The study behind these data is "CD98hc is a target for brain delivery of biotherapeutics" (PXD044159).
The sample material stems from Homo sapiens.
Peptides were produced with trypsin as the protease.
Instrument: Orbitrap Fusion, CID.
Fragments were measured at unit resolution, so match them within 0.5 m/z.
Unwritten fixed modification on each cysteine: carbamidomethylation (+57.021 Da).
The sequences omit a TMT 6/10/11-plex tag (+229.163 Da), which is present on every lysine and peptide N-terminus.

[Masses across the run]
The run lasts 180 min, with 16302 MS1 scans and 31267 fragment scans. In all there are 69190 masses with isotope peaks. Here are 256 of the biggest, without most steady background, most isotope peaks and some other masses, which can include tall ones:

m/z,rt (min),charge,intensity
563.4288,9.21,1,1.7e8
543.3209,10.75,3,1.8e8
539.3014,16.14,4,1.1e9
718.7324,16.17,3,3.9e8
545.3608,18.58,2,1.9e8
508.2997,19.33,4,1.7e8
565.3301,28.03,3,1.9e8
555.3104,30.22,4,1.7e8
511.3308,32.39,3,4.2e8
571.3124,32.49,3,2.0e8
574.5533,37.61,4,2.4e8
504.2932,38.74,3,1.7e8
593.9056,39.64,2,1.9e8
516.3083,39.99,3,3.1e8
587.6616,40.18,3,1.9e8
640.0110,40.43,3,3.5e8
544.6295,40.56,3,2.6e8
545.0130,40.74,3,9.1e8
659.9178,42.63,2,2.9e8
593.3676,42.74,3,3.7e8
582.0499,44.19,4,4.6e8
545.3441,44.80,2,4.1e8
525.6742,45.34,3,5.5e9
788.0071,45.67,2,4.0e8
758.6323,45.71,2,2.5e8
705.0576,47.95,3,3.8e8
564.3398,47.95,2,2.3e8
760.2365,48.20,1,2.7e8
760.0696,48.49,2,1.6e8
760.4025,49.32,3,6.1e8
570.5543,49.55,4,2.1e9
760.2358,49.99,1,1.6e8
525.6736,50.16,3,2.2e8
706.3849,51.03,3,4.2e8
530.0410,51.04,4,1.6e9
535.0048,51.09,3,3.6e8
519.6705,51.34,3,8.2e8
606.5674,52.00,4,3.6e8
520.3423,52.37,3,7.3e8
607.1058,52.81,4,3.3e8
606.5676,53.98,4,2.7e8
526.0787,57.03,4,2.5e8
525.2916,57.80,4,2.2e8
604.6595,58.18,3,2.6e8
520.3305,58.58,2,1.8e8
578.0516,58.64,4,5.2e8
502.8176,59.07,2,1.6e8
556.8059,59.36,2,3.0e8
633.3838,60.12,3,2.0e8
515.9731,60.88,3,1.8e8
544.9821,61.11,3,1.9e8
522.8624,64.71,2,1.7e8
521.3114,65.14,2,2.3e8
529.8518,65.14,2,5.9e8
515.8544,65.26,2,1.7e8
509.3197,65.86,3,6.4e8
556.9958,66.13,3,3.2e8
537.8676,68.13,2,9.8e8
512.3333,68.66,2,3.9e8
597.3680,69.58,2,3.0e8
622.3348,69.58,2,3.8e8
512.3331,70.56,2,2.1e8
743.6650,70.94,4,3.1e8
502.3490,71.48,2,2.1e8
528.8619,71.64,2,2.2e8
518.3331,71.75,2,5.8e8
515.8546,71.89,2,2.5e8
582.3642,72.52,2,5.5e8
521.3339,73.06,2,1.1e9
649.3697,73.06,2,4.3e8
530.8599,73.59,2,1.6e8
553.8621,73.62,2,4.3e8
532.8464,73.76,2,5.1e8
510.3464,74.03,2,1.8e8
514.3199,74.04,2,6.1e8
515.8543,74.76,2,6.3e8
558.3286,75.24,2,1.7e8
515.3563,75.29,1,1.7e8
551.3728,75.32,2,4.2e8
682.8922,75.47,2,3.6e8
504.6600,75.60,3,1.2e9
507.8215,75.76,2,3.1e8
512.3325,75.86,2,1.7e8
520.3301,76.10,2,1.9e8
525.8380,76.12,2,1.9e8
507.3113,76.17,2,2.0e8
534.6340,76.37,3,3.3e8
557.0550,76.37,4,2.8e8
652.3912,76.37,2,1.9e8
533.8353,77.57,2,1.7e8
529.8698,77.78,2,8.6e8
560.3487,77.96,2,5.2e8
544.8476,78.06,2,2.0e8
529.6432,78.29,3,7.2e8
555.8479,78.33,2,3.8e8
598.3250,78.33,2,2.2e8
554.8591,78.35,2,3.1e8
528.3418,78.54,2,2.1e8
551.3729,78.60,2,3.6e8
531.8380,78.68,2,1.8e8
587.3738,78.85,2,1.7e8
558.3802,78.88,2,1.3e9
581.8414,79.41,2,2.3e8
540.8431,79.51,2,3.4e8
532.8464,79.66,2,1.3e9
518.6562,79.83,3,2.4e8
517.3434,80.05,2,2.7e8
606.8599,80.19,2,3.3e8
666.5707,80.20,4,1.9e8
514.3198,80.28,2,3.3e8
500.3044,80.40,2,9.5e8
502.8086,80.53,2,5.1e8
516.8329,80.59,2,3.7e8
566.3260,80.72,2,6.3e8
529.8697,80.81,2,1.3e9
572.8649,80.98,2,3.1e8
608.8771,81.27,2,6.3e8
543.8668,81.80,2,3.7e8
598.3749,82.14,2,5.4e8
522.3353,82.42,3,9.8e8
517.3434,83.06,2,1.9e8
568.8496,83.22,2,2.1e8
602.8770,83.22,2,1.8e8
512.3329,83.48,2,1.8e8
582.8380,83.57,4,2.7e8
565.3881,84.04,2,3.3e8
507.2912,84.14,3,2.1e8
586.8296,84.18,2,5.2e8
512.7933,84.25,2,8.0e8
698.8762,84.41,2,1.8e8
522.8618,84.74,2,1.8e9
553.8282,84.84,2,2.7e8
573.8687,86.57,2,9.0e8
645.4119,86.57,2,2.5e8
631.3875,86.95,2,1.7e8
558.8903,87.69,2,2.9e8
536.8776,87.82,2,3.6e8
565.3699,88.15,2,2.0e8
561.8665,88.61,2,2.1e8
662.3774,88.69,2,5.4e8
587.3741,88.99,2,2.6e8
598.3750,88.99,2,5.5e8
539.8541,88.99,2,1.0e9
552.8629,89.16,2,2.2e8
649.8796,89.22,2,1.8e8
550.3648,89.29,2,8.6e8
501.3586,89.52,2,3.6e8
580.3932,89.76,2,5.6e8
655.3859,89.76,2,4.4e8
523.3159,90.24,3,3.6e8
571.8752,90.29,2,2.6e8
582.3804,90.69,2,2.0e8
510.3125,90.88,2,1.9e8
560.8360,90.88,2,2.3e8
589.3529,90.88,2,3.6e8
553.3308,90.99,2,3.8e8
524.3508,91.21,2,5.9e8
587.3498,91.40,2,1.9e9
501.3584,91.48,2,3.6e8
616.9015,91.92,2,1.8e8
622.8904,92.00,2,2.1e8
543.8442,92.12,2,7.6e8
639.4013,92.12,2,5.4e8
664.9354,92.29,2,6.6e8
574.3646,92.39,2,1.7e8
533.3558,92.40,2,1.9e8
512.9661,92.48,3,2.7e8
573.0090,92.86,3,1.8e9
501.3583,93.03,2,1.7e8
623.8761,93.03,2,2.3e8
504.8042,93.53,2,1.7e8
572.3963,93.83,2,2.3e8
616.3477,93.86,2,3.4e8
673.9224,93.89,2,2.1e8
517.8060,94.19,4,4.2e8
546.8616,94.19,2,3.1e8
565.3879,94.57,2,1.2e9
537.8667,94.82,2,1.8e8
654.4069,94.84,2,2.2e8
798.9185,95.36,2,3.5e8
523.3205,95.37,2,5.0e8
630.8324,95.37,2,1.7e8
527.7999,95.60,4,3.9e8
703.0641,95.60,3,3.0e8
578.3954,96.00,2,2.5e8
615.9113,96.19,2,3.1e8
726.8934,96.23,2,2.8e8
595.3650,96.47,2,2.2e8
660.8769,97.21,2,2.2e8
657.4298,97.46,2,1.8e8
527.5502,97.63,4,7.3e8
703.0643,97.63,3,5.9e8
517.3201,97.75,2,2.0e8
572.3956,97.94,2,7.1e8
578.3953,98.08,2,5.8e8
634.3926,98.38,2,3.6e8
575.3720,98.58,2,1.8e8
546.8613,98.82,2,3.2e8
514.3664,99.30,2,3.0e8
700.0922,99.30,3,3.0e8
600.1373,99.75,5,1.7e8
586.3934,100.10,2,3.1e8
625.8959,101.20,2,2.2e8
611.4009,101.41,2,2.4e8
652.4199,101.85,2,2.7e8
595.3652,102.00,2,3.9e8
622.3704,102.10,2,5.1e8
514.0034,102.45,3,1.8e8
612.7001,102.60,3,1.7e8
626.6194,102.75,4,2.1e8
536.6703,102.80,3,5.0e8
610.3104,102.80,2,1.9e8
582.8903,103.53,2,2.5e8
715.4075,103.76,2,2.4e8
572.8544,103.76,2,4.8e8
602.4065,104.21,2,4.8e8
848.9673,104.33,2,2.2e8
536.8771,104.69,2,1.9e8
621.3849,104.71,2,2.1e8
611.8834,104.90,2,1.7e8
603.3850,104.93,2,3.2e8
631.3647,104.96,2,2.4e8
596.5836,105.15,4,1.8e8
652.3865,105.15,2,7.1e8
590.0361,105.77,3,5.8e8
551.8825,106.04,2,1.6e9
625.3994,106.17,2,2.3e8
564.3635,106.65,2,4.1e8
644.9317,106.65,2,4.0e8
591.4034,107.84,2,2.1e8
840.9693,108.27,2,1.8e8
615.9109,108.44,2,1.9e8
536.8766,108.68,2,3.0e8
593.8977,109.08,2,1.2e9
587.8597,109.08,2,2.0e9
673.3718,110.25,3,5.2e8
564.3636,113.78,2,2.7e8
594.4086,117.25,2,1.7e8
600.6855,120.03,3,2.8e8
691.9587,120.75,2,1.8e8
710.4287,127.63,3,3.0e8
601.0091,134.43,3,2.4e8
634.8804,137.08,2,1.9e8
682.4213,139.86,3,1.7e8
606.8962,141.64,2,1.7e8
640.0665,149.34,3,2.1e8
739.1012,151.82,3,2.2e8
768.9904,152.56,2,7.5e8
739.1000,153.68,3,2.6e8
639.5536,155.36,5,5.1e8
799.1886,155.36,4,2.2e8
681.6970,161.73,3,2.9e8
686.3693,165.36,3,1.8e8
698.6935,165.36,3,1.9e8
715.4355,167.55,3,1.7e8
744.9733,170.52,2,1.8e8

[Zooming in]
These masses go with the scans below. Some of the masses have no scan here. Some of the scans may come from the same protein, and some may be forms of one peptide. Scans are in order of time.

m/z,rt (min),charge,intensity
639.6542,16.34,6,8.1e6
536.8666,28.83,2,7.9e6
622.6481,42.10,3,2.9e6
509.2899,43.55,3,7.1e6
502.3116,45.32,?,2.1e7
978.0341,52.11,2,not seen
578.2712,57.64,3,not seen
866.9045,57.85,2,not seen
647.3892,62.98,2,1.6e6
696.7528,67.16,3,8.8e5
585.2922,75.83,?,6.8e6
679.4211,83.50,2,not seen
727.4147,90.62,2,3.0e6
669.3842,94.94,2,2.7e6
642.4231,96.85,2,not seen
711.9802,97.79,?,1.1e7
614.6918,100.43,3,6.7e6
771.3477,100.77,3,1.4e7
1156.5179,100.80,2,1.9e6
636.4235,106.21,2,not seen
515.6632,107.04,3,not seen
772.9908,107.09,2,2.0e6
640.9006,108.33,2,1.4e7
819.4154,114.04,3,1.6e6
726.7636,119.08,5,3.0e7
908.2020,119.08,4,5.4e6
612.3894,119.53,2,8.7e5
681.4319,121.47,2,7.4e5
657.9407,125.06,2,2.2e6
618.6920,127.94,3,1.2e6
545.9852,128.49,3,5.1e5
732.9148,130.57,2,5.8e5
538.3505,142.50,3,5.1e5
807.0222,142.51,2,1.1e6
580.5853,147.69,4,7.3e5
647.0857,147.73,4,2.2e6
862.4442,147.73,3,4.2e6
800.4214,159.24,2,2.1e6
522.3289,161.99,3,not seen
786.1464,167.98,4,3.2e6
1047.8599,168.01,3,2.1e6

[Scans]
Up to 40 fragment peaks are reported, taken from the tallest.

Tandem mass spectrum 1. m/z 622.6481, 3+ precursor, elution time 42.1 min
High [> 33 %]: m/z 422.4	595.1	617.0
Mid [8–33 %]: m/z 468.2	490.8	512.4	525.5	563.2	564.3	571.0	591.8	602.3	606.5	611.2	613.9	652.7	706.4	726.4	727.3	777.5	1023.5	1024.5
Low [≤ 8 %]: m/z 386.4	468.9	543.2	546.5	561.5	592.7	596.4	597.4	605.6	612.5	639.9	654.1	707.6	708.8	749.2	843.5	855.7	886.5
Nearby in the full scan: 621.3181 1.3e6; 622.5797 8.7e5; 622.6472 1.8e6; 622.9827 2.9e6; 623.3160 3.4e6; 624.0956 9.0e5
Possible identities:
- RGVVSDHCYPFSGR (confidence 0.90)
From: Tubulointerstitial nephritis antigen-like (TINAGL1, Q9GZM7)
Marked peaks: 563.2 (y5) | 726.4 (y6) | 886.5 (y7) | 1023.5 (y8) | 512.4 (y8++) | 386.4 (b1) | 843.5 (b6) | 422.4 (b6++) | 490.8 (b7++) | 571.0 (b8++) | 652.7 (b9++) | 617.0 (precursor-H2O+++)

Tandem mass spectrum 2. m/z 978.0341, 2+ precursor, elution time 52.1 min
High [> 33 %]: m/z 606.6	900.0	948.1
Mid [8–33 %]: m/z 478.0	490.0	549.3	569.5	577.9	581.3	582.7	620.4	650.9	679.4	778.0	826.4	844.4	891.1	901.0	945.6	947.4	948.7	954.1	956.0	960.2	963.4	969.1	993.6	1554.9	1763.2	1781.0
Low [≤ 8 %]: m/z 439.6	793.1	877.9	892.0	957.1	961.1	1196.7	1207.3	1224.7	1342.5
Possible identities:
- GGIYSHTPVSLGRPER (confidence 0.90)
From: Tubulointerstitial nephritis antigen-like (TINAGL1, Q9GZM7)
Marked peaks: 620.4 (b4) | 844.4 (b6) | 945.6 (b7) | 1554.9 (b13) | 778.0 (b13++) | 1781.0 (b15) | 891.1 (b15++) | 993.6 (y9-NH3) | 826.4 (b6-H2O) | 969.1 (precursor-H2O++)

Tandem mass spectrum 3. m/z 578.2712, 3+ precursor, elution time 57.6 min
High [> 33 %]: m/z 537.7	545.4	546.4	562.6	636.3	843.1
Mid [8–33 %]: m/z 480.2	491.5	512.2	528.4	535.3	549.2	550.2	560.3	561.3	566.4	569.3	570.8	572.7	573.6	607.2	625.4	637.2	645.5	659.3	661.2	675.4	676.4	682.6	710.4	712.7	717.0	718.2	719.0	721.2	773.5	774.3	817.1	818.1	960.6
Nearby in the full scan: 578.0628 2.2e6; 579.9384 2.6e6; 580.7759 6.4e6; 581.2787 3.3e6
Possible identities:
- AMNNNWHPGCFR (confidence 0.95)
From: LIM and senescent cell antigen-like-containing domain protein 2 (LIMS2, Q7Z4I7)
Marked peaks: 636.3 (y5) | 773.5 (y6) | 537.7 (y8++) | 717.0 (y11++) | 774.3 (b5) | 960.6 (b6) | 572.7 (precursor-H2O+++) | 637.2 (y5 isotope)

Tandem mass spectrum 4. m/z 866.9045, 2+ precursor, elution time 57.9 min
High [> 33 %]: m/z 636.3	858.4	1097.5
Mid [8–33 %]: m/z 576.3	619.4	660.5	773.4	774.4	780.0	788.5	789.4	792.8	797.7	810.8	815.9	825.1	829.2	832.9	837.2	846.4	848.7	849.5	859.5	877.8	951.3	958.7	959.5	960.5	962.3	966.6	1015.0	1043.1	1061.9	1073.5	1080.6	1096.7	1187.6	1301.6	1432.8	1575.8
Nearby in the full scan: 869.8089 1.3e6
The same neutral mass as scan 3, at another charge and at about the same time. Recurring here: that scan's b5, b6, y5 and y6.
Possible identities:
- AMNNNWHPGCFR (confidence 0.99)
From: LIM and senescent cell antigen-like-containing domain protein 2 (LIMS2, Q7Z4I7)
Marked peaks: 636.3 (y5) | 773.4 (y6) | 959.5 (y7) | 1073.5 (y8) | 1187.6 (y9) | 1301.6 (y10) | 1432.8 (y11) | 660.5 (b4) | 774.4 (b5) | 960.5 (b6) | 1097.5 (b7) | 780.0 (b11++) | 1080.6 (b7-NH3)

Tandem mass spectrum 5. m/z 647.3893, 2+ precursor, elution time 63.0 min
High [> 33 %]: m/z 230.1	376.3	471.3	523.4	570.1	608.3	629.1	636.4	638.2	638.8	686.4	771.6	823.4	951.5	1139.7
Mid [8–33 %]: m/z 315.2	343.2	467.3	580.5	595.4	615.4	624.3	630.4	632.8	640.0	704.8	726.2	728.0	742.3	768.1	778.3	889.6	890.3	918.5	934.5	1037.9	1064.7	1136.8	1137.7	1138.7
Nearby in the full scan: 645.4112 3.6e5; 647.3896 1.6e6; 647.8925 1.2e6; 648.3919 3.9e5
Possible identities:
- AGLHYFK (confidence 0.95)
From: Protein FAM135A (FAM135A, Q9P2D6)
Marked peaks: 376.3 (y1) | 523.4 (y2) | 686.4 (y3) | 823.4 (y4) | 471.3 (b3) | 608.3 (b4) | 771.6 (b5) | 918.5 (b6) | 638.2 (precursor-H2O++)

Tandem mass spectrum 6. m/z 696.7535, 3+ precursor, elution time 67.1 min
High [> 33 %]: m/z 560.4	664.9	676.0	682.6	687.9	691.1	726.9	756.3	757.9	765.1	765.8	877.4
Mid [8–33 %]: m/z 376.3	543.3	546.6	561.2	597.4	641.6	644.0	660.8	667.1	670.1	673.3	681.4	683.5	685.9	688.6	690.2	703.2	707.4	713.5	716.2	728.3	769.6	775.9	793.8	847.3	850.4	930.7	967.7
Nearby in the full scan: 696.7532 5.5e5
Possible identities:
- NKPVPAQSTFPSK (confidence 0.25)
From: YLP motif-containing protein 1 (YLPM1, P49750), if the peptide is right
Marked peaks: 376.3 (y1) | 560.4 (y3) | 707.4 (y4) | 597.4 (b7++) | 765.1 (b10++) | 682.6 (b9-H2O++) | 561.2 (y3 isotope)

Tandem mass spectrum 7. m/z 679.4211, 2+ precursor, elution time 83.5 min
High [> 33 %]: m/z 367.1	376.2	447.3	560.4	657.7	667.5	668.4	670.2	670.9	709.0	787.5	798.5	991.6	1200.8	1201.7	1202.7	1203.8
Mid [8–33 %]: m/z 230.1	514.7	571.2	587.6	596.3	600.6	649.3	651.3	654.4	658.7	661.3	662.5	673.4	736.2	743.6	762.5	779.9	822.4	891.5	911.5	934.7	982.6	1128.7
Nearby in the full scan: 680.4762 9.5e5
Possible identities:
- HGFNLLAK (confidence 0.99)
From: Epidermal growth factor receptor kinase substrate 8 (EPS8, Q12929)
Marked peaks: 376.2 (y1) | 447.3 (y2) | 560.4 (y3) | 673.4 (y4) | 787.5 (y5) | 934.7 (y6) | 991.6 (y7) | 367.1 (b1) | 571.2 (b3) | 798.5 (b5) | 911.5 (b6) | 982.6 (b7) | 670.9 (precursor-H2O++)

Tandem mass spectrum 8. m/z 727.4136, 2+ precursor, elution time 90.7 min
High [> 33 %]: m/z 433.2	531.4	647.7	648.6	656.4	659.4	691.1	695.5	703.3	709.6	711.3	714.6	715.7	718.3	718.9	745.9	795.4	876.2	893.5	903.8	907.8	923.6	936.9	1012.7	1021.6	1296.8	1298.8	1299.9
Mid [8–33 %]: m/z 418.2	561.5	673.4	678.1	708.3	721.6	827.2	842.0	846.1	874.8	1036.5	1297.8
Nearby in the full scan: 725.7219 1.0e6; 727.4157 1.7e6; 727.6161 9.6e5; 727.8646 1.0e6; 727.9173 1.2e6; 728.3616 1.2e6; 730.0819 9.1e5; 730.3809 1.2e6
Possible identities:
- GMLQSFQGK (confidence 0.99)
From: NADH-ubiquinone oxidoreductase 75 kDa subunit, mitochondrial (NDUFS1, P28331)
Marked peaks: 433.2 (y2) | 561.5 (y3) | 708.3 (y4) | 795.4 (y5) | 923.6 (y6) | 1036.5 (y7) | 418.2 (b2) | 531.4 (b3) | 659.4 (b4) | 893.5 (b6) | 1021.6 (b7) | 718.3 (precursor-H2O++)

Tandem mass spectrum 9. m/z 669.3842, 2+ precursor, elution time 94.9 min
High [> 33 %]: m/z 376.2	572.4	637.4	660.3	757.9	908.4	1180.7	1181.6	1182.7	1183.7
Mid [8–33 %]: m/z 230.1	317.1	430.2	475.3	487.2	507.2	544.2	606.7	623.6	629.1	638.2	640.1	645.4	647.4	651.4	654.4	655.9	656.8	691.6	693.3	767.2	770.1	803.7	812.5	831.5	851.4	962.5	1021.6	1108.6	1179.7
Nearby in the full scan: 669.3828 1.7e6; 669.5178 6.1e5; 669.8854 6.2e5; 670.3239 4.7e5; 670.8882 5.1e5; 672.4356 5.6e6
Possible identities:
- SLGGTWMK (confidence 0.99)
From: Epidermal growth factor receptor kinase substrate 8 (EPS8, Q12929)
Marked peaks: 376.2 (y1) | 507.2 (y2) | 693.3 (y3) | 851.4 (y5) | 908.4 (y6) | 1021.6 (y7) | 317.1 (b1) | 430.2 (b2) | 487.2 (b3) | 544.2 (b4) | 645.4 (b5) | 831.5 (b6) | 962.5 (b7) | 660.3 (precursor-H2O++)

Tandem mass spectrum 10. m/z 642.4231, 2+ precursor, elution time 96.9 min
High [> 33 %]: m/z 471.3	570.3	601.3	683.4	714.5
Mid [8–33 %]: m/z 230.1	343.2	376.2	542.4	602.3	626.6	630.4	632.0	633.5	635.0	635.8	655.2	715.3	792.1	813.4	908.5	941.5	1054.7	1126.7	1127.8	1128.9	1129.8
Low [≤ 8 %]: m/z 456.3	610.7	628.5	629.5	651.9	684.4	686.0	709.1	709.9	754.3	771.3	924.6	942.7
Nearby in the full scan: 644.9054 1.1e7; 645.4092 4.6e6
Possible identities:
- LQVLPQK (confidence 0.99)
From: A-kinase anchor protein 9 (AKAP9, Q99996)
Marked peaks: 376.2 (y1) | 601.3 (y3) | 714.5 (y4) | 813.4 (y5) | 941.5 (y6) | 343.2 (b1) | 471.3 (b2) | 570.3 (b3) | 683.4 (b4) | 908.5 (b6) | 924.6 (y6-NH3) | 542.4 (a3) | 633.5 (precursor-H2O++) | 602.3 (y3 isotope) | 684.4 (b4 isotope) | 715.3 (y4 isotope) | 942.7 (y6 isotope)

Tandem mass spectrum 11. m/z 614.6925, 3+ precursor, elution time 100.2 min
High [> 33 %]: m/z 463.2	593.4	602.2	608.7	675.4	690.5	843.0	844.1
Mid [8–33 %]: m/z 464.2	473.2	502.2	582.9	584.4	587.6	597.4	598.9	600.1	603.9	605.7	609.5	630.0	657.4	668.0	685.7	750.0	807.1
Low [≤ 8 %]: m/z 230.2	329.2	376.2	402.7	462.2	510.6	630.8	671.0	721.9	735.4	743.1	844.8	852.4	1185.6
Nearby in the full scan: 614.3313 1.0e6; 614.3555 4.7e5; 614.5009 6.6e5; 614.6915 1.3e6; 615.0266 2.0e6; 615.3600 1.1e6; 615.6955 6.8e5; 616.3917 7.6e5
Possible identities:
- NGTLPWLRPDSK (confidence 0.90)
From: S-adenosylmethionine synthase isoform type-2 (MAT2A, P31153)
Marked peaks: 376.2 (y1) | 463.2 (y2) | 675.4 (y4) | 473.2 (y6++) | 671.0 (y9++) | 721.9 (y10++) | 750.0 (y11++) | 502.2 (b3) | 584.4 (b8++) | 690.5 (b10++) | 657.4 (y4-H2O) | 597.4 (b4-H2O) | 605.7 (y8-H2O++ or y8-NH3++) | 608.7 (precursor-H2O+++) | 464.2 (y2 isotope)

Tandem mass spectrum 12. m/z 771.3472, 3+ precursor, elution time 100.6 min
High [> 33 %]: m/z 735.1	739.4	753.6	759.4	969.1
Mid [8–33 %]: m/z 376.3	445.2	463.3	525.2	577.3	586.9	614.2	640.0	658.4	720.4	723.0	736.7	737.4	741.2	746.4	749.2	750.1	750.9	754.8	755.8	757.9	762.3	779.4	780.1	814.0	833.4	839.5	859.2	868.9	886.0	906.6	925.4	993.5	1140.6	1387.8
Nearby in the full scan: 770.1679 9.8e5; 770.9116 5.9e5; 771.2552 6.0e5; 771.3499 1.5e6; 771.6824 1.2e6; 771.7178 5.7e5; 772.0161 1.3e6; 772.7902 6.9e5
Possible identities:
- AWCVSCFSCSTCNSK (confidence 0.99)
From: LIM and senescent cell antigen-like-containing domain protein 2 (LIMS2, Q7Z4I7)
Marked peaks: 376.3 (y1) | 463.3 (y2) | 577.3 (y3) | 737.4 (y4) | 925.4 (y6) | 586.9 (y8++) | 746.4 (b4) | 993.5 (b6) | 1140.6 (b7) | 614.2 (b8++) | 969.1 (b14++) | 445.2 (y2-H2O) | 720.4 (y4-NH3) | 779.4 (b11-H2O++) | 833.4 (b5 or y12++)

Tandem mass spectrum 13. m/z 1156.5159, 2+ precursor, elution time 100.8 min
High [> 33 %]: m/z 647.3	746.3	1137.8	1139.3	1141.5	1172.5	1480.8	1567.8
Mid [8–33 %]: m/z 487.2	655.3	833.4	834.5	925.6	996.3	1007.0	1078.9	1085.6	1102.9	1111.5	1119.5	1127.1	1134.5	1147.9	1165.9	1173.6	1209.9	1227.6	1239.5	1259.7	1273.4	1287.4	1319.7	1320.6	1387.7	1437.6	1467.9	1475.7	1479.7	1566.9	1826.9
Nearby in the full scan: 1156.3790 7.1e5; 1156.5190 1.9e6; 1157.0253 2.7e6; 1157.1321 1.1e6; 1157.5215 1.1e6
Possible identities:
- AWCVSCFSCSTCNSK (confidence 0.99)
From: LIM and senescent cell antigen-like-containing domain protein 2 (LIMS2, Q7Z4I7)
Marked peaks: 925.6 (y6) | 1085.6 (y7) | 1172.5 (y8) | 1319.7 (y9) | 1479.7 (y10) | 1566.9 (y11) | 487.2 (b2) | 647.3 (b3) | 746.3 (b4) | 833.4 (b5) | 1227.6 (b8) | 1387.7 (b9) | 1173.6 (y8 isotope) | 1320.6 (y9 isotope)

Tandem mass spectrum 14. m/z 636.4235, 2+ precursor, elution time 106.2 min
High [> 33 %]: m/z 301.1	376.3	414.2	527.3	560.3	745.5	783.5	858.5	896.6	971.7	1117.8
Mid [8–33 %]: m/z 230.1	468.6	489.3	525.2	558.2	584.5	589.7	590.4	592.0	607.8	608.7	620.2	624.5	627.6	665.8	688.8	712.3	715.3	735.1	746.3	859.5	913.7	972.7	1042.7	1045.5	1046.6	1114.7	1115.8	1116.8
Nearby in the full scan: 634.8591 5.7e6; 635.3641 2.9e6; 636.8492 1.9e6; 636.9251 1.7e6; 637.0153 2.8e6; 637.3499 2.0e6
Possible identities:
- ALLGQALK (confidence 0.99)
From: WD40 repeat-containing protein SMU1 (SMU1, Q2TAY7)
Marked peaks: 376.3 (y1) | 489.3 (y2) | 560.3 (y3) | 745.5 (y5) | 858.5 (y6) | 971.7 (y7) | 301.1 (b1) | 414.2 (b2) | 527.3 (b3) | 584.5 (b4) | 712.3 (b5) | 783.5 (b6) | 896.6 (b7) | 627.6 (precursor-H2O++) | 746.3 (y5 isotope) | 859.5 (y6 isotope) | 972.7 (y7 isotope)

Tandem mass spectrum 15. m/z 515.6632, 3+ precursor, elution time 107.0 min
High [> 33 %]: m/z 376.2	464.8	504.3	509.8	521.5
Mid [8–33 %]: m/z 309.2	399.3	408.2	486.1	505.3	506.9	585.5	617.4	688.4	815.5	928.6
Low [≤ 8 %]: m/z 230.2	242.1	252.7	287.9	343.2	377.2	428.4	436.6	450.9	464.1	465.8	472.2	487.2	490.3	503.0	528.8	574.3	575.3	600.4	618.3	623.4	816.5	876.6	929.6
Possible identities:
- VVTAGSAILQK (confidence 0.99)
From: Protein virilizer homolog (VIRMA, Q69YN4)
Marked peaks: 376.2 (y1) | 504.3 (y2) | 252.7 (y2++) | 617.4 (y3) | 309.2 (y3++) | 428.4 (b2) | 815.5 (b7) | 408.2 (b7++) | 928.6 (b8) | 464.8 (b8++) | 521.5 (b9++) | 585.5 (b10++) | 399.3 (b7-H2O++) | 509.8 (precursor-H2O+++) | 377.2 (y1 isotope) | 505.3 (y2 isotope) | 618.3 (y3 isotope) | 816.5 (b7 isotope) | 929.6 (b8 isotope)

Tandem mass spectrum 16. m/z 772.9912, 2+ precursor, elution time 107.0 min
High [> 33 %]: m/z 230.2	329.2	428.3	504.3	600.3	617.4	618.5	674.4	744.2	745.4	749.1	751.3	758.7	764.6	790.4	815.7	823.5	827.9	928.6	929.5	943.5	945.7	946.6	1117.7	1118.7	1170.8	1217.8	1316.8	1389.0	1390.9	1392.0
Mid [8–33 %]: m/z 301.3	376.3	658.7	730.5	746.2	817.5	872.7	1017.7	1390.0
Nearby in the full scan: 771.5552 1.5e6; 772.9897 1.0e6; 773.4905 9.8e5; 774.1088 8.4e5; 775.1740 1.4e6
The same neutral mass as scan 15, at another charge and at about the same time. Recurring here: scan 15's b2, b8, y1, y2 and y3.
Possible identities:
- VVTAGSAILQK (confidence 0.99)
From: Protein virilizer homolog (VIRMA, Q69YN4)
Marked peaks: 376.3 (y1) | 504.3 (y2) | 617.4 (y3) | 730.5 (y4) | 945.7 (y7) | 1117.7 (y9) | 329.2 (b1) | 428.3 (b2) | 600.3 (b4) | 928.6 (b8) | 301.3 (a1)

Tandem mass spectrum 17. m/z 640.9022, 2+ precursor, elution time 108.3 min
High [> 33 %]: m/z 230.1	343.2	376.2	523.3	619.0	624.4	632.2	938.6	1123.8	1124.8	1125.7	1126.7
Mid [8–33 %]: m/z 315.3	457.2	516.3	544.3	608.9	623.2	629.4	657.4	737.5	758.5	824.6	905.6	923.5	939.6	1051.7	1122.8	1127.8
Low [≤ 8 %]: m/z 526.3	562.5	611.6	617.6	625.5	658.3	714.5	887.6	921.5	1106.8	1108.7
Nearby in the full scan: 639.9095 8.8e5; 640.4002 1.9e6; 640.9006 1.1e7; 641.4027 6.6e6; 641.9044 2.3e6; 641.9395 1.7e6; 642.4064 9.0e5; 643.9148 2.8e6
Possible identities:
- INSLTFK (confidence 0.99)
From: Dedicator of cytokinesis protein 6 (DOCK6, Q96HP0)
Marked peaks: 376.2 (y1) | 523.3 (y2) | 624.4 (y3) | 737.5 (y4) | 824.6 (y5) | 938.6 (y6) | 343.2 (b1) | 457.2 (b2) | 544.3 (b3) | 657.4 (b4) | 758.5 (b5) | 905.6 (b6) | 921.5 (y6-NH3) | 526.3 (b3-H2O) | 887.6 (b6-H2O) | 315.3 (a1) | 516.3 (a3) | 629.4 (a4) | 632.2 (precursor-H2O++) | 625.5 (y3 isotope) | 658.3 (b4 isotope) | 939.6 (y6 isotope)

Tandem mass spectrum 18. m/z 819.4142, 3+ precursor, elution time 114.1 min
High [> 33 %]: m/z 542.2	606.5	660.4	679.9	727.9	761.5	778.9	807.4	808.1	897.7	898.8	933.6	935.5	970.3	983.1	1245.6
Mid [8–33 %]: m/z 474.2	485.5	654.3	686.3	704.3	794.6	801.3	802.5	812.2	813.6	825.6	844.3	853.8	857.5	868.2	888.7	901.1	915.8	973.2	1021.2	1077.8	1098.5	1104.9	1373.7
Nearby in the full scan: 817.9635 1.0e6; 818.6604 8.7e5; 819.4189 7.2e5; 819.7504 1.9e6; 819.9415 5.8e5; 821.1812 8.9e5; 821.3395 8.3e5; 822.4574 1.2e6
Possible identities:
- LACTHTGIQFYQFSVGNQR (confidence 0.99)
From: WD repeat-containing protein 7 (WDR7, Q9Y4E6)
Marked peaks: 474.2 (y4) | 660.4 (y6) | 807.4 (y7) | 935.5 (y8) | 1098.5 (y9) | 1245.6 (y10) | 1373.7 (y11) | 542.2 (b8++) | 606.5 (b9++) | 679.9 (b10++) | 761.5 (b11++) | 825.6 (b12++) | 898.8 (b13++) | 1077.8 (b17++) | 983.1 (b15-H2O++) | 813.6 (precursor-H2O+++)

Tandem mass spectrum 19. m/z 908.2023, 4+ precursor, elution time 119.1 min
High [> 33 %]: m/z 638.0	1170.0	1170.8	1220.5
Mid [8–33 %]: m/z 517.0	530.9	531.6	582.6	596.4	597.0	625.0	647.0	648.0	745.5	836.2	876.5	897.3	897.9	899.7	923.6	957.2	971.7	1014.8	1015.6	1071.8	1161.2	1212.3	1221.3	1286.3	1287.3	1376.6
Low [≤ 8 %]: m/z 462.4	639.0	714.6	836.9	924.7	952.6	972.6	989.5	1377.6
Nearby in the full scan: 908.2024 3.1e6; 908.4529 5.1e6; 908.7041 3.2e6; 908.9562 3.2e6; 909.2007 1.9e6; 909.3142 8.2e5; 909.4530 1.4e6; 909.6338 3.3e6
Possible identities:
- VSIHSLGHMTPVLSPQNLLSCDTHQQQGCR (confidence 0.90)
From: Tubulointerstitial nephritis antigen-like (TINAGL1, Q9GZM7)
Marked peaks: 1376.6 (y11) | 971.7 (y16++) | 1071.8 (y18++) | 1170.0 (y20++) | 1220.5 (y21++) | 923.6 (b7) | 462.4 (b7++) | 530.9 (b8++) | 647.0 (b10++) | 952.6 (b24+++) | 596.4 (b9++ or b15+++) | 924.7 (b7 isotope) | 1377.6 (y11 isotope)

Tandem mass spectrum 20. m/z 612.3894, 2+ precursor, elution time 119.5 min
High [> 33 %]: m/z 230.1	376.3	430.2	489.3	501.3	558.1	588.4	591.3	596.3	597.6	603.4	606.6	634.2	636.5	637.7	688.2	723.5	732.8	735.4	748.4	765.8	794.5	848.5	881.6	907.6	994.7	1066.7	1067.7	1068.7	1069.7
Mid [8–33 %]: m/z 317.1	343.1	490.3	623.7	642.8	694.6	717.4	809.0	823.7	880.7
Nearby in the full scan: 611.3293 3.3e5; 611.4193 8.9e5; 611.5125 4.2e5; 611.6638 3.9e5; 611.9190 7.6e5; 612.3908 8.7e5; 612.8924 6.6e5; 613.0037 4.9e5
Possible identities:
- SLASFIK (confidence 0.50)
- SLASFLK (confidence 0.50)
Mass alone cannot separate the I and L versions.
From: Serine-protein kinase ATM (ATM, Q13315) (or a close relative)
Marked peaks (first sequence): 376.3 (y1) | 489.3 (y2) | 636.5 (y3) | 723.5 (y4) | 794.5 (y5) | 907.6 (y6) | 317.1 (b1) | 430.2 (b2) | 501.3 (b3) | 588.4 (b4) | 735.4 (b5) | 848.5 (b6) | 717.4 (b5-H2O) | 603.4 (precursor-H2O++) | 490.3 (y2 isotope)

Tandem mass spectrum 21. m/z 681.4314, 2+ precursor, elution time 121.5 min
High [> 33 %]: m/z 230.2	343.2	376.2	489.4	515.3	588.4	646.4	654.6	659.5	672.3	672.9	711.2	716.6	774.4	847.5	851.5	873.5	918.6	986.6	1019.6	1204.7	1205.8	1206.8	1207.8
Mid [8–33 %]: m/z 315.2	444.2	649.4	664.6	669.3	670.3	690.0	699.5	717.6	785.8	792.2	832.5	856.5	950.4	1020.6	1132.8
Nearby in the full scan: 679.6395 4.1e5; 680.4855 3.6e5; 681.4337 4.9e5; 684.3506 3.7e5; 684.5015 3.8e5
Possible identities:
- LTAMQVLK (confidence 0.99)
From: Ribosomal protein S6 kinase alpha-2 (RPS6KA2, Q15349)
Marked peaks: 376.2 (y1) | 489.4 (y2) | 588.4 (y3) | 716.6 (y4) | 847.5 (y5) | 918.6 (y6) | 1019.6 (y7) | 343.2 (b1) | 444.2 (b2) | 515.3 (b3) | 646.4 (b4) | 774.4 (b5) | 873.5 (b6) | 986.6 (b7) | 699.5 (y4-NH3) | 856.5 (b6-NH3) | 315.2 (a1) | 672.3 (precursor-H2O++) | 717.6 (y4 isotope) | 1020.6 (y7 isotope)

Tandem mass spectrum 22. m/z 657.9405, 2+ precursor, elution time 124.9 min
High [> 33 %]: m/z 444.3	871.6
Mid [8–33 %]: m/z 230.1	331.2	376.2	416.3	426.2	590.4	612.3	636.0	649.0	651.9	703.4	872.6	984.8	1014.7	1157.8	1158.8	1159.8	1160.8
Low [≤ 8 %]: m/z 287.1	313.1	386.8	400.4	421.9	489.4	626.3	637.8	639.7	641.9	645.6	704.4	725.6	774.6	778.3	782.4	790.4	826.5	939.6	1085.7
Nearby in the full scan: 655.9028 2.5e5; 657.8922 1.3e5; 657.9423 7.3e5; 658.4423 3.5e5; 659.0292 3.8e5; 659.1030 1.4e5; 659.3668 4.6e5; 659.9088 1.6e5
Possible identities:
- TLPAITLK (confidence 0.99)
From: Cathepsin D (CTSD, P07339)
Marked peaks: 376.2 (y1) | 489.4 (y2) | 590.4 (y3) | 703.4 (y4) | 774.6 (y5) | 871.6 (y6) | 984.8 (y7) | 331.2 (b1) | 444.3 (b2) | 612.3 (b4) | 725.6 (b5) | 826.5 (b6) | 939.6 (b7) | 426.2 (b2-H2O) | 416.3 (a2) | 649.0 (precursor-H2O++) | 704.4 (y4 isotope) | 872.6 (y6 isotope)

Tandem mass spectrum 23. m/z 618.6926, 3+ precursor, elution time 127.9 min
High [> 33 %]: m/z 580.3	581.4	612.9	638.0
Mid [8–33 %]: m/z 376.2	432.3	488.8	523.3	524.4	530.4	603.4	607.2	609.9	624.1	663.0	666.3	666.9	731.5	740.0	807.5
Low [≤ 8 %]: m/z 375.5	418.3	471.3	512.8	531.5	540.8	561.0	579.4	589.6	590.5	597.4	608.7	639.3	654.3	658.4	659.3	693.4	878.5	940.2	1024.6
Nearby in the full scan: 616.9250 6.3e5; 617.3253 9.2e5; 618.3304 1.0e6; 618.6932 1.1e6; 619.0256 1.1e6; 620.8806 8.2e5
Possible identities:
- GYHYIIANLGFK (confidence 0.99)
From: Glutamate receptor 4 (GRIA4, P48058)
Marked peaks: 376.2 (y1) | 523.3 (y2) | 580.3 (y3) | 693.4 (y4) | 807.5 (y5) | 878.5 (y6) | 488.8 (b6++) | 524.4 (b7++) | 638.0 (b9++) | 666.3 (b10++) | 740.0 (b11++) | 432.3 (b2-H2O or b5++) | 612.9 (precursor-H2O+++)

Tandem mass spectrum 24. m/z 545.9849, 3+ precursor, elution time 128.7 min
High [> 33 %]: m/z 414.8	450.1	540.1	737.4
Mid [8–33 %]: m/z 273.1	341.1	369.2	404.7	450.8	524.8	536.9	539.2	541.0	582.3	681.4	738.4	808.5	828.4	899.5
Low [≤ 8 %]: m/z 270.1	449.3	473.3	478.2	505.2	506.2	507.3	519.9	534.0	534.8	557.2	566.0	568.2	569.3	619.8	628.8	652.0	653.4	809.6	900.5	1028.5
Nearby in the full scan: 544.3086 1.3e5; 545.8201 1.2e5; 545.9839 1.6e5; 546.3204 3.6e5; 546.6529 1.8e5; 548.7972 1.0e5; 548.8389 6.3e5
Possible identities:
- LPQLM(ox)APTPPGLR (confidence 0.90)
From: Dedicator of cytokinesis protein 6 (DOCK6, Q96HP0)
Marked peaks: 539.2 (y5) | 737.4 (y7) | 369.2 (y7++) | 808.5 (y8) | 404.7 (y8++) | 478.2 (y9++) | 534.8 (y10++) | 568.2 (b3) | 681.4 (b4) | 828.4 (b5) | 414.8 (b5++) | 899.5 (b6) | 450.1 (b6++) | 653.4 (a4) | 540.1 (precursor-H2O+++) | 738.4 (y7 isotope) | 809.6 (y8 isotope) | 900.5 (b6 isotope)

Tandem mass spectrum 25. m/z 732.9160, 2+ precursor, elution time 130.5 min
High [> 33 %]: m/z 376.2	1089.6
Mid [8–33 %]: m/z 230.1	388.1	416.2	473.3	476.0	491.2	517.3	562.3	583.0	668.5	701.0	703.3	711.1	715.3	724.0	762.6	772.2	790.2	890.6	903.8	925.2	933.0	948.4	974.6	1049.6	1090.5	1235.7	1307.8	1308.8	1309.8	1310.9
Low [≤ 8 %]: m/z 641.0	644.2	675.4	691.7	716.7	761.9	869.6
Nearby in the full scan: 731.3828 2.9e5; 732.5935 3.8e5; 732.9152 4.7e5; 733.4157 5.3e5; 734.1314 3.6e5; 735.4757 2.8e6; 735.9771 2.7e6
Possible identities:
- WTWSIADK (confidence 0.99)
From: Very long chain fatty acid elongase 4 (ELOVL4, Q9GZR5)
Marked peaks: 376.2 (y1) | 491.2 (y2) | 562.3 (y3) | 762.6 (y5) | 948.4 (y6) | 1049.6 (y7) | 416.2 (b1) | 517.3 (b2) | 703.3 (b3) | 790.2 (b4) | 974.6 (b6) | 1089.6 (b7) | 473.3 (y2-H2O) | 388.1 (a1) | 724.0 (precursor-H2O++) | 1090.5 (b7 isotope)

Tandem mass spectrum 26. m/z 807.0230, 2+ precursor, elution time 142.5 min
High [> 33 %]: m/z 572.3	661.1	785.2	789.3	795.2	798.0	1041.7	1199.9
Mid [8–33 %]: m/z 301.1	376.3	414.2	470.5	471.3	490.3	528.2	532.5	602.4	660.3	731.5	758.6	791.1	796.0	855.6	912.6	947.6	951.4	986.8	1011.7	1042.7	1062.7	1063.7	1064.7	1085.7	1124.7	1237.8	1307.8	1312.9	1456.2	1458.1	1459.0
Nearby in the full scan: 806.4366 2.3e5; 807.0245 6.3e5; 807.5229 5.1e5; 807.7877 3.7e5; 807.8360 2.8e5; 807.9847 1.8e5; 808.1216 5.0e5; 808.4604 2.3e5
Possible identities:
- AIGTPSVGVLLK (confidence 0.99)
From: Protein furry homolog (FRY, Q5TBA9)
Marked peaks: 376.3 (y1) | 602.4 (y3) | 758.6 (y5) | 1041.7 (y8) | 1199.9 (y10) | 1312.9 (y11) | 301.1 (b1) | 414.2 (b2) | 471.3 (b3) | 572.3 (b4) | 855.6 (b7) | 912.6 (b8) | 1011.7 (b9) | 1237.8 (b11) | 1124.7 (b10 or y9-H2O) | 798.0 (precursor-H2O++) | 1042.7 (y8 isotope)

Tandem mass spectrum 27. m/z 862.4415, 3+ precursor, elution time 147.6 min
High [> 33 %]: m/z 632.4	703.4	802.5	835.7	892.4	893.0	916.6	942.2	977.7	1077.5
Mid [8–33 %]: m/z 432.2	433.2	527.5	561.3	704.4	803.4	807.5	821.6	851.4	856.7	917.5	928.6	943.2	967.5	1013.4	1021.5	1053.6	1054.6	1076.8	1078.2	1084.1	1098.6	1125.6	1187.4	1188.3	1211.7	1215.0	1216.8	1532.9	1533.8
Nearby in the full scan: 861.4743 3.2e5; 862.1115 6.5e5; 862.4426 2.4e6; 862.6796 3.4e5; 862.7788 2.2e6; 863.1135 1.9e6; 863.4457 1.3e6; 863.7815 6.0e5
Possible identities:
- SDIYVCMISYAHNVAAQGK (confidence 0.85)
- SDIYVCM(ox)ISFAHNVAAQGK (confidence 0.10)
More than one peptide fits the precursor and some of the fragments.
From: Rab GDP dissociation inhibitor alpha (GDI1, P31150)
Marked peaks (first sequence): 433.2 (y2) | 561.3 (y3) | 632.4 (y4) | 703.4 (y5) | 802.5 (y6) | 916.6 (y7) | 1053.6 (y8) | 527.5 (y8++) | 1021.5 (y16++) | 432.2 (b2) | 807.5 (b5) | 967.5 (b6) | 1098.6 (b7) | 1211.7 (b8) | 1532.9 (b11) | 835.7 (b12++) | 892.4 (b13++) | 942.2 (b14++) | 977.7 (b15++) | 1013.4 (b16++) | 1077.5 (y17++ or b17++) | 856.7 (precursor-H2O+++) | 704.4 (y5 isotope) | 803.4 (y6 isotope) | 917.5 (y7 isotope) | 1054.6 (y8 isotope) | 1533.8 (b11 isotope)

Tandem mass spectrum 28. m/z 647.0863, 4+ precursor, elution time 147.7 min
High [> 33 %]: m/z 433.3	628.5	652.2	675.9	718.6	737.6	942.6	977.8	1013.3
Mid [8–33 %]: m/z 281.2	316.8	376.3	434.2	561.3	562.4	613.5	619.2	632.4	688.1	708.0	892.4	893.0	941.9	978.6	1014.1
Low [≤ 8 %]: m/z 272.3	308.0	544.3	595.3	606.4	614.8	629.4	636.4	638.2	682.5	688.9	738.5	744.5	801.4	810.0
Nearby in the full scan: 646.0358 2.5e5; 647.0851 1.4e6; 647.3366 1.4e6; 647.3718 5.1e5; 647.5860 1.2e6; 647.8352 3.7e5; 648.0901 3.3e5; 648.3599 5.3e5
Same neutral mass as scan 27, in a different charge state and at about the same time. Recurring here: scan 27's b13++, b14++, b15++, b16++, y2, y3 and y4.
Possible identities:
- SDIYVCMISYAHNVAAQGK (confidence 0.60)
- SDIYVCM(ox)ISFAHNVAAQGK (confidence 0.40)
More than one peptide fits the precursor and some of the fragments.
From: Rab GDP dissociation inhibitor alpha (GDI1, P31150), if the peptide is right
Marked peaks (first sequence): 376.3 (y1) | 433.3 (y2) | 561.3 (y3) | 281.2 (y3++) | 632.4 (y4) | 316.8 (y4++) | 688.1 (y11++) | 744.5 (y12++) | 810.0 (y13++) | 606.4 (b8++) | 892.4 (b13++) | 941.9 (b14++) | 977.8 (b15++) | 1013.3 (b16++) | 544.3 (y3-NH3) | 434.2 (y2 isotope) | 562.4 (y3 isotope)

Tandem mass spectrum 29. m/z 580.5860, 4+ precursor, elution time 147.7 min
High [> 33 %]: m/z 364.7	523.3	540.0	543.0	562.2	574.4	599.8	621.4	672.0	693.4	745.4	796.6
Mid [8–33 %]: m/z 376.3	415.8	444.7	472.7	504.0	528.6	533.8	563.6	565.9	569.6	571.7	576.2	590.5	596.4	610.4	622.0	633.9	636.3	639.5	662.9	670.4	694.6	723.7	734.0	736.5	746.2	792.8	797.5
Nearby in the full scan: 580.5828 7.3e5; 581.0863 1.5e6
Possible identities:
- LRNDSVIVDTFHGLFK (confidence 0.99)
From: Ubiquitin carboxyl-terminal hydrolase 4 (USP4, Q13107)
Marked peaks: 376.3 (y1) | 523.3 (y2) | 636.3 (y3) | 693.4 (y4) | 415.8 (y5++) | 540.0 (y7++) | 796.6 (y12++) | 364.7 (b4++) | 621.4 (b9++) | 672.0 (b10++) | 745.4 (b11++) | 543.0 (b12+++) | 562.2 (b13+++) | 599.8 (b14+++) | 596.4 (b3-NH3) | 576.2 (precursor-H2O++++) | 694.6 (y4 isotope)

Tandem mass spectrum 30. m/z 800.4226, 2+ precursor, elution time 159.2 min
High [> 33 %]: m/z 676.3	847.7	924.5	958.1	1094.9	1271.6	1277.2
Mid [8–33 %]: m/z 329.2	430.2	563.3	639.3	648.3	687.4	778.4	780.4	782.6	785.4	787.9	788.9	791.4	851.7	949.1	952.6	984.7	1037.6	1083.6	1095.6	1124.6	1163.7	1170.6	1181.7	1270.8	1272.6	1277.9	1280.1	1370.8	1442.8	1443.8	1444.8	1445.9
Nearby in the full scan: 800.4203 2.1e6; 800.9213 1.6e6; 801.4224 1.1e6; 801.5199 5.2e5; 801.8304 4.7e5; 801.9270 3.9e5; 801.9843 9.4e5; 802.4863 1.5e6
Possible identities:
- VTSMFELSGPFR (confidence 0.99)
From: Dedicator of cytokinesis protein 6 (DOCK6, Q96HP0)
Marked peaks: 563.3 (y5) | 676.3 (y6) | 952.6 (y8) | 1083.6 (y9) | 1170.6 (y10) | 1271.6 (y11) | 329.2 (b1) | 430.2 (b2) | 648.3 (b4) | 924.5 (b6) | 1037.6 (b7) | 1124.6 (b8) | 1181.7 (b9) | 1163.7 (b9-H2O) | 791.4 (precursor-H2O++) | 1272.6 (y11 isotope)

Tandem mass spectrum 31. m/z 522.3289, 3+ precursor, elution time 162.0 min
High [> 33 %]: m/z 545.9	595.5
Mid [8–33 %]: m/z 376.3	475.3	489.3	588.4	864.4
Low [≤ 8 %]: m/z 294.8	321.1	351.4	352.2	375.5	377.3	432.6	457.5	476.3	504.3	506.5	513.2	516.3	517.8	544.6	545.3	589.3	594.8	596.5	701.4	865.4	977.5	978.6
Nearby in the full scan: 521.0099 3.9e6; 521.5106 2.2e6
Possible identities:
- KEPYNVK (confidence 0.65)
- M(ox)WKGLVK (confidence 0.15)
More than one peptide fits the precursor and some of the fragments.
From: Zinc finger protein 141 (ZNF141, Q15928), if the peptide is right
Marked peaks (first sequence): 376.3 (y1) | 475.3 (y2) | 545.9 (b5++) | 595.5 (b6++) | 516.3 (precursor-H2O+++) | 377.3 (y1 isotope) | 476.3 (y2 isotope)

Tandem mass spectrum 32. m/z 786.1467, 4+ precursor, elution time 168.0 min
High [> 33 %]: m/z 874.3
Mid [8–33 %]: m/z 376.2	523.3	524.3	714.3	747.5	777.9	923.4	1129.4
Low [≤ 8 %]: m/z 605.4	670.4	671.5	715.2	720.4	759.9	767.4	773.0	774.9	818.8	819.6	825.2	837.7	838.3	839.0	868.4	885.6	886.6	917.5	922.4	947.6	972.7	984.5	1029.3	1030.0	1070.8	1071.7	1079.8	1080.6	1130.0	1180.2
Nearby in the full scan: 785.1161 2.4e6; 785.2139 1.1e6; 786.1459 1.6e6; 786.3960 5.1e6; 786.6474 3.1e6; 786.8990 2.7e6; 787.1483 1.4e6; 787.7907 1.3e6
Possible identities:
- ASSGDDACSFSGFRPATLTVTNFFK (confidence 0.99)
From: Dedicator of cytokinesis protein 6 (DOCK6, Q96HP0)
Marked peaks: 376.2 (y1) | 523.3 (y2) | 670.4 (y3) | 885.6 (y5) | 984.5 (y6) | 759.9 (b13++) | 1129.4 (b20++) | 767.4 (y4-NH3) | 868.4 (y5-NH3) | 524.3 (y2 isotope) | 671.5 (y3 isotope)

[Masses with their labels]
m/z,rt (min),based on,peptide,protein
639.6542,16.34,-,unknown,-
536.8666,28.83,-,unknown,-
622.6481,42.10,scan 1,RGVVSDHCYPFSGR,TINAGL1
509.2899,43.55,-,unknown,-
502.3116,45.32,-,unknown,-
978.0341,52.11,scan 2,GGIYSHTPVSLGRPER,TINAGL1
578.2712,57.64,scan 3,AMNNNWHPGCFR,LIMS2
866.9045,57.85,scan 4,AMNNNWHPGCFR,LIMS2
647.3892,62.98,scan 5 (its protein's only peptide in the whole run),AGLHYFK,FAM135A (rests on one peptide)
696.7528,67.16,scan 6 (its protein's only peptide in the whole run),NKPVPAQSTFPSK (only a guess),"YLPM1, if the peptide is right (rests on one peptide)"
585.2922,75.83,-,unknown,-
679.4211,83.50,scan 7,HGFNLLAK,EPS8
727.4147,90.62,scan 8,GMLQSFQGK,NDUFS1
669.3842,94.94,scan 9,SLGGTWMK,EPS8
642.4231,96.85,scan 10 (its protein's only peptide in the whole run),LQVLPQK,AKAP9 (rests on one peptide)
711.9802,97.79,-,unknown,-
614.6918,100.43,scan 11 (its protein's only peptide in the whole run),NGTLPWLRPDSK,MAT2A (rests on one peptide)
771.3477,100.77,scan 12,AWCVSCFSCSTCNSK,LIMS2
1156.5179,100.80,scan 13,AWCVSCFSCSTCNSK,LIMS2
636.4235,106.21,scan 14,ALLGQALK,SMU1
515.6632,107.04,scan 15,VVTAGSAILQK,VIRMA
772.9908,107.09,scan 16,VVTAGSAILQK,VIRMA
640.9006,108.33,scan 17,INSLTFK,DOCK6
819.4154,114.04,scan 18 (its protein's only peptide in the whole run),LACTHTGIQFYQFSVGNQR,WDR7 (rests on one peptide)
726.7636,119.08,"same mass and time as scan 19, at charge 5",VSIHSLGHMTPVLSPQNLLSCDTHQQQGCR,TINAGL1
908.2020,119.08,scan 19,VSIHSLGHMTPVLSPQNLLSCDTHQQQGCR,TINAGL1
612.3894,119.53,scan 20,SLASFIK (I or L uncertain),ATM (or a close relative)
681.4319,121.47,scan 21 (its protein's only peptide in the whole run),LTAMQVLK,RPS6KA2 (rests on one peptide)
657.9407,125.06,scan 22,TLPAITLK,CTSD
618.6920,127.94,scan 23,GYHYIIANLGFK,GRIA4
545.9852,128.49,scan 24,LPQLM(ox)APTPPGLR,DOCK6
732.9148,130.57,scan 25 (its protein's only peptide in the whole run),WTWSIADK,ELOVL4 (rests on one peptide)
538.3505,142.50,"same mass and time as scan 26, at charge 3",AIGTPSVGVLLK,FRY
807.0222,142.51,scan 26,AIGTPSVGVLLK,FRY
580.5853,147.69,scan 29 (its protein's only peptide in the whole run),LRNDSVIVDTFHGLFK,USP4 (rests on one peptide)
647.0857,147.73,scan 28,SDIYVCMISYAHNVAAQGK (uncertain),"GDI1, if the peptide is right"
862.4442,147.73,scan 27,SDIYVCMISYAHNVAAQGK,GDI1
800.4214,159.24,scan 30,VTSMFELSGPFR,DOCK6
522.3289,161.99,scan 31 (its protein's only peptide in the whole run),KEPYNVK (uncertain),"ZNF141, if the peptide is right (rests on one peptide)"
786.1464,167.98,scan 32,ASSGDDACSFSGFRPATLTVTNFFK,DOCK6
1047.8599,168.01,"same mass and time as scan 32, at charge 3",ASSGDDACSFSGFRPATLTVTNFFK,DOCK6

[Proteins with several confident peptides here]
- Scans 1, 2 and 19: 3 peptides of Tubulointerstitial nephritis antigen-like (TINAGL1, Q9GZM7). These scans cover residues 242-271, 285-298 and 378-393 of its 467 residues.
- Scans 3, 4, 12 and 13: 2 peptides of LIM and senescent cell antigen-like-containing domain protein 2 (LIMS2, Q7Z4I7). These scans cover residues 90-101 and 275-289 of its 341 residues.
- Scans 7 and 9: 2 peptides of Epidermal growth factor receptor kinase substrate 8 (EPS8, Q12929). These scans cover residues 337-344 and 408-415 of its 822 residues.
- Scans 17, 24, 30 and 32: 4 peptides of Dedicator of cytokinesis protein 6 (DOCK6, Q96HP0). These scans cover residues 437-461, 1093-1104, 1306-1312 and 2022-2034 of its 2047 residues.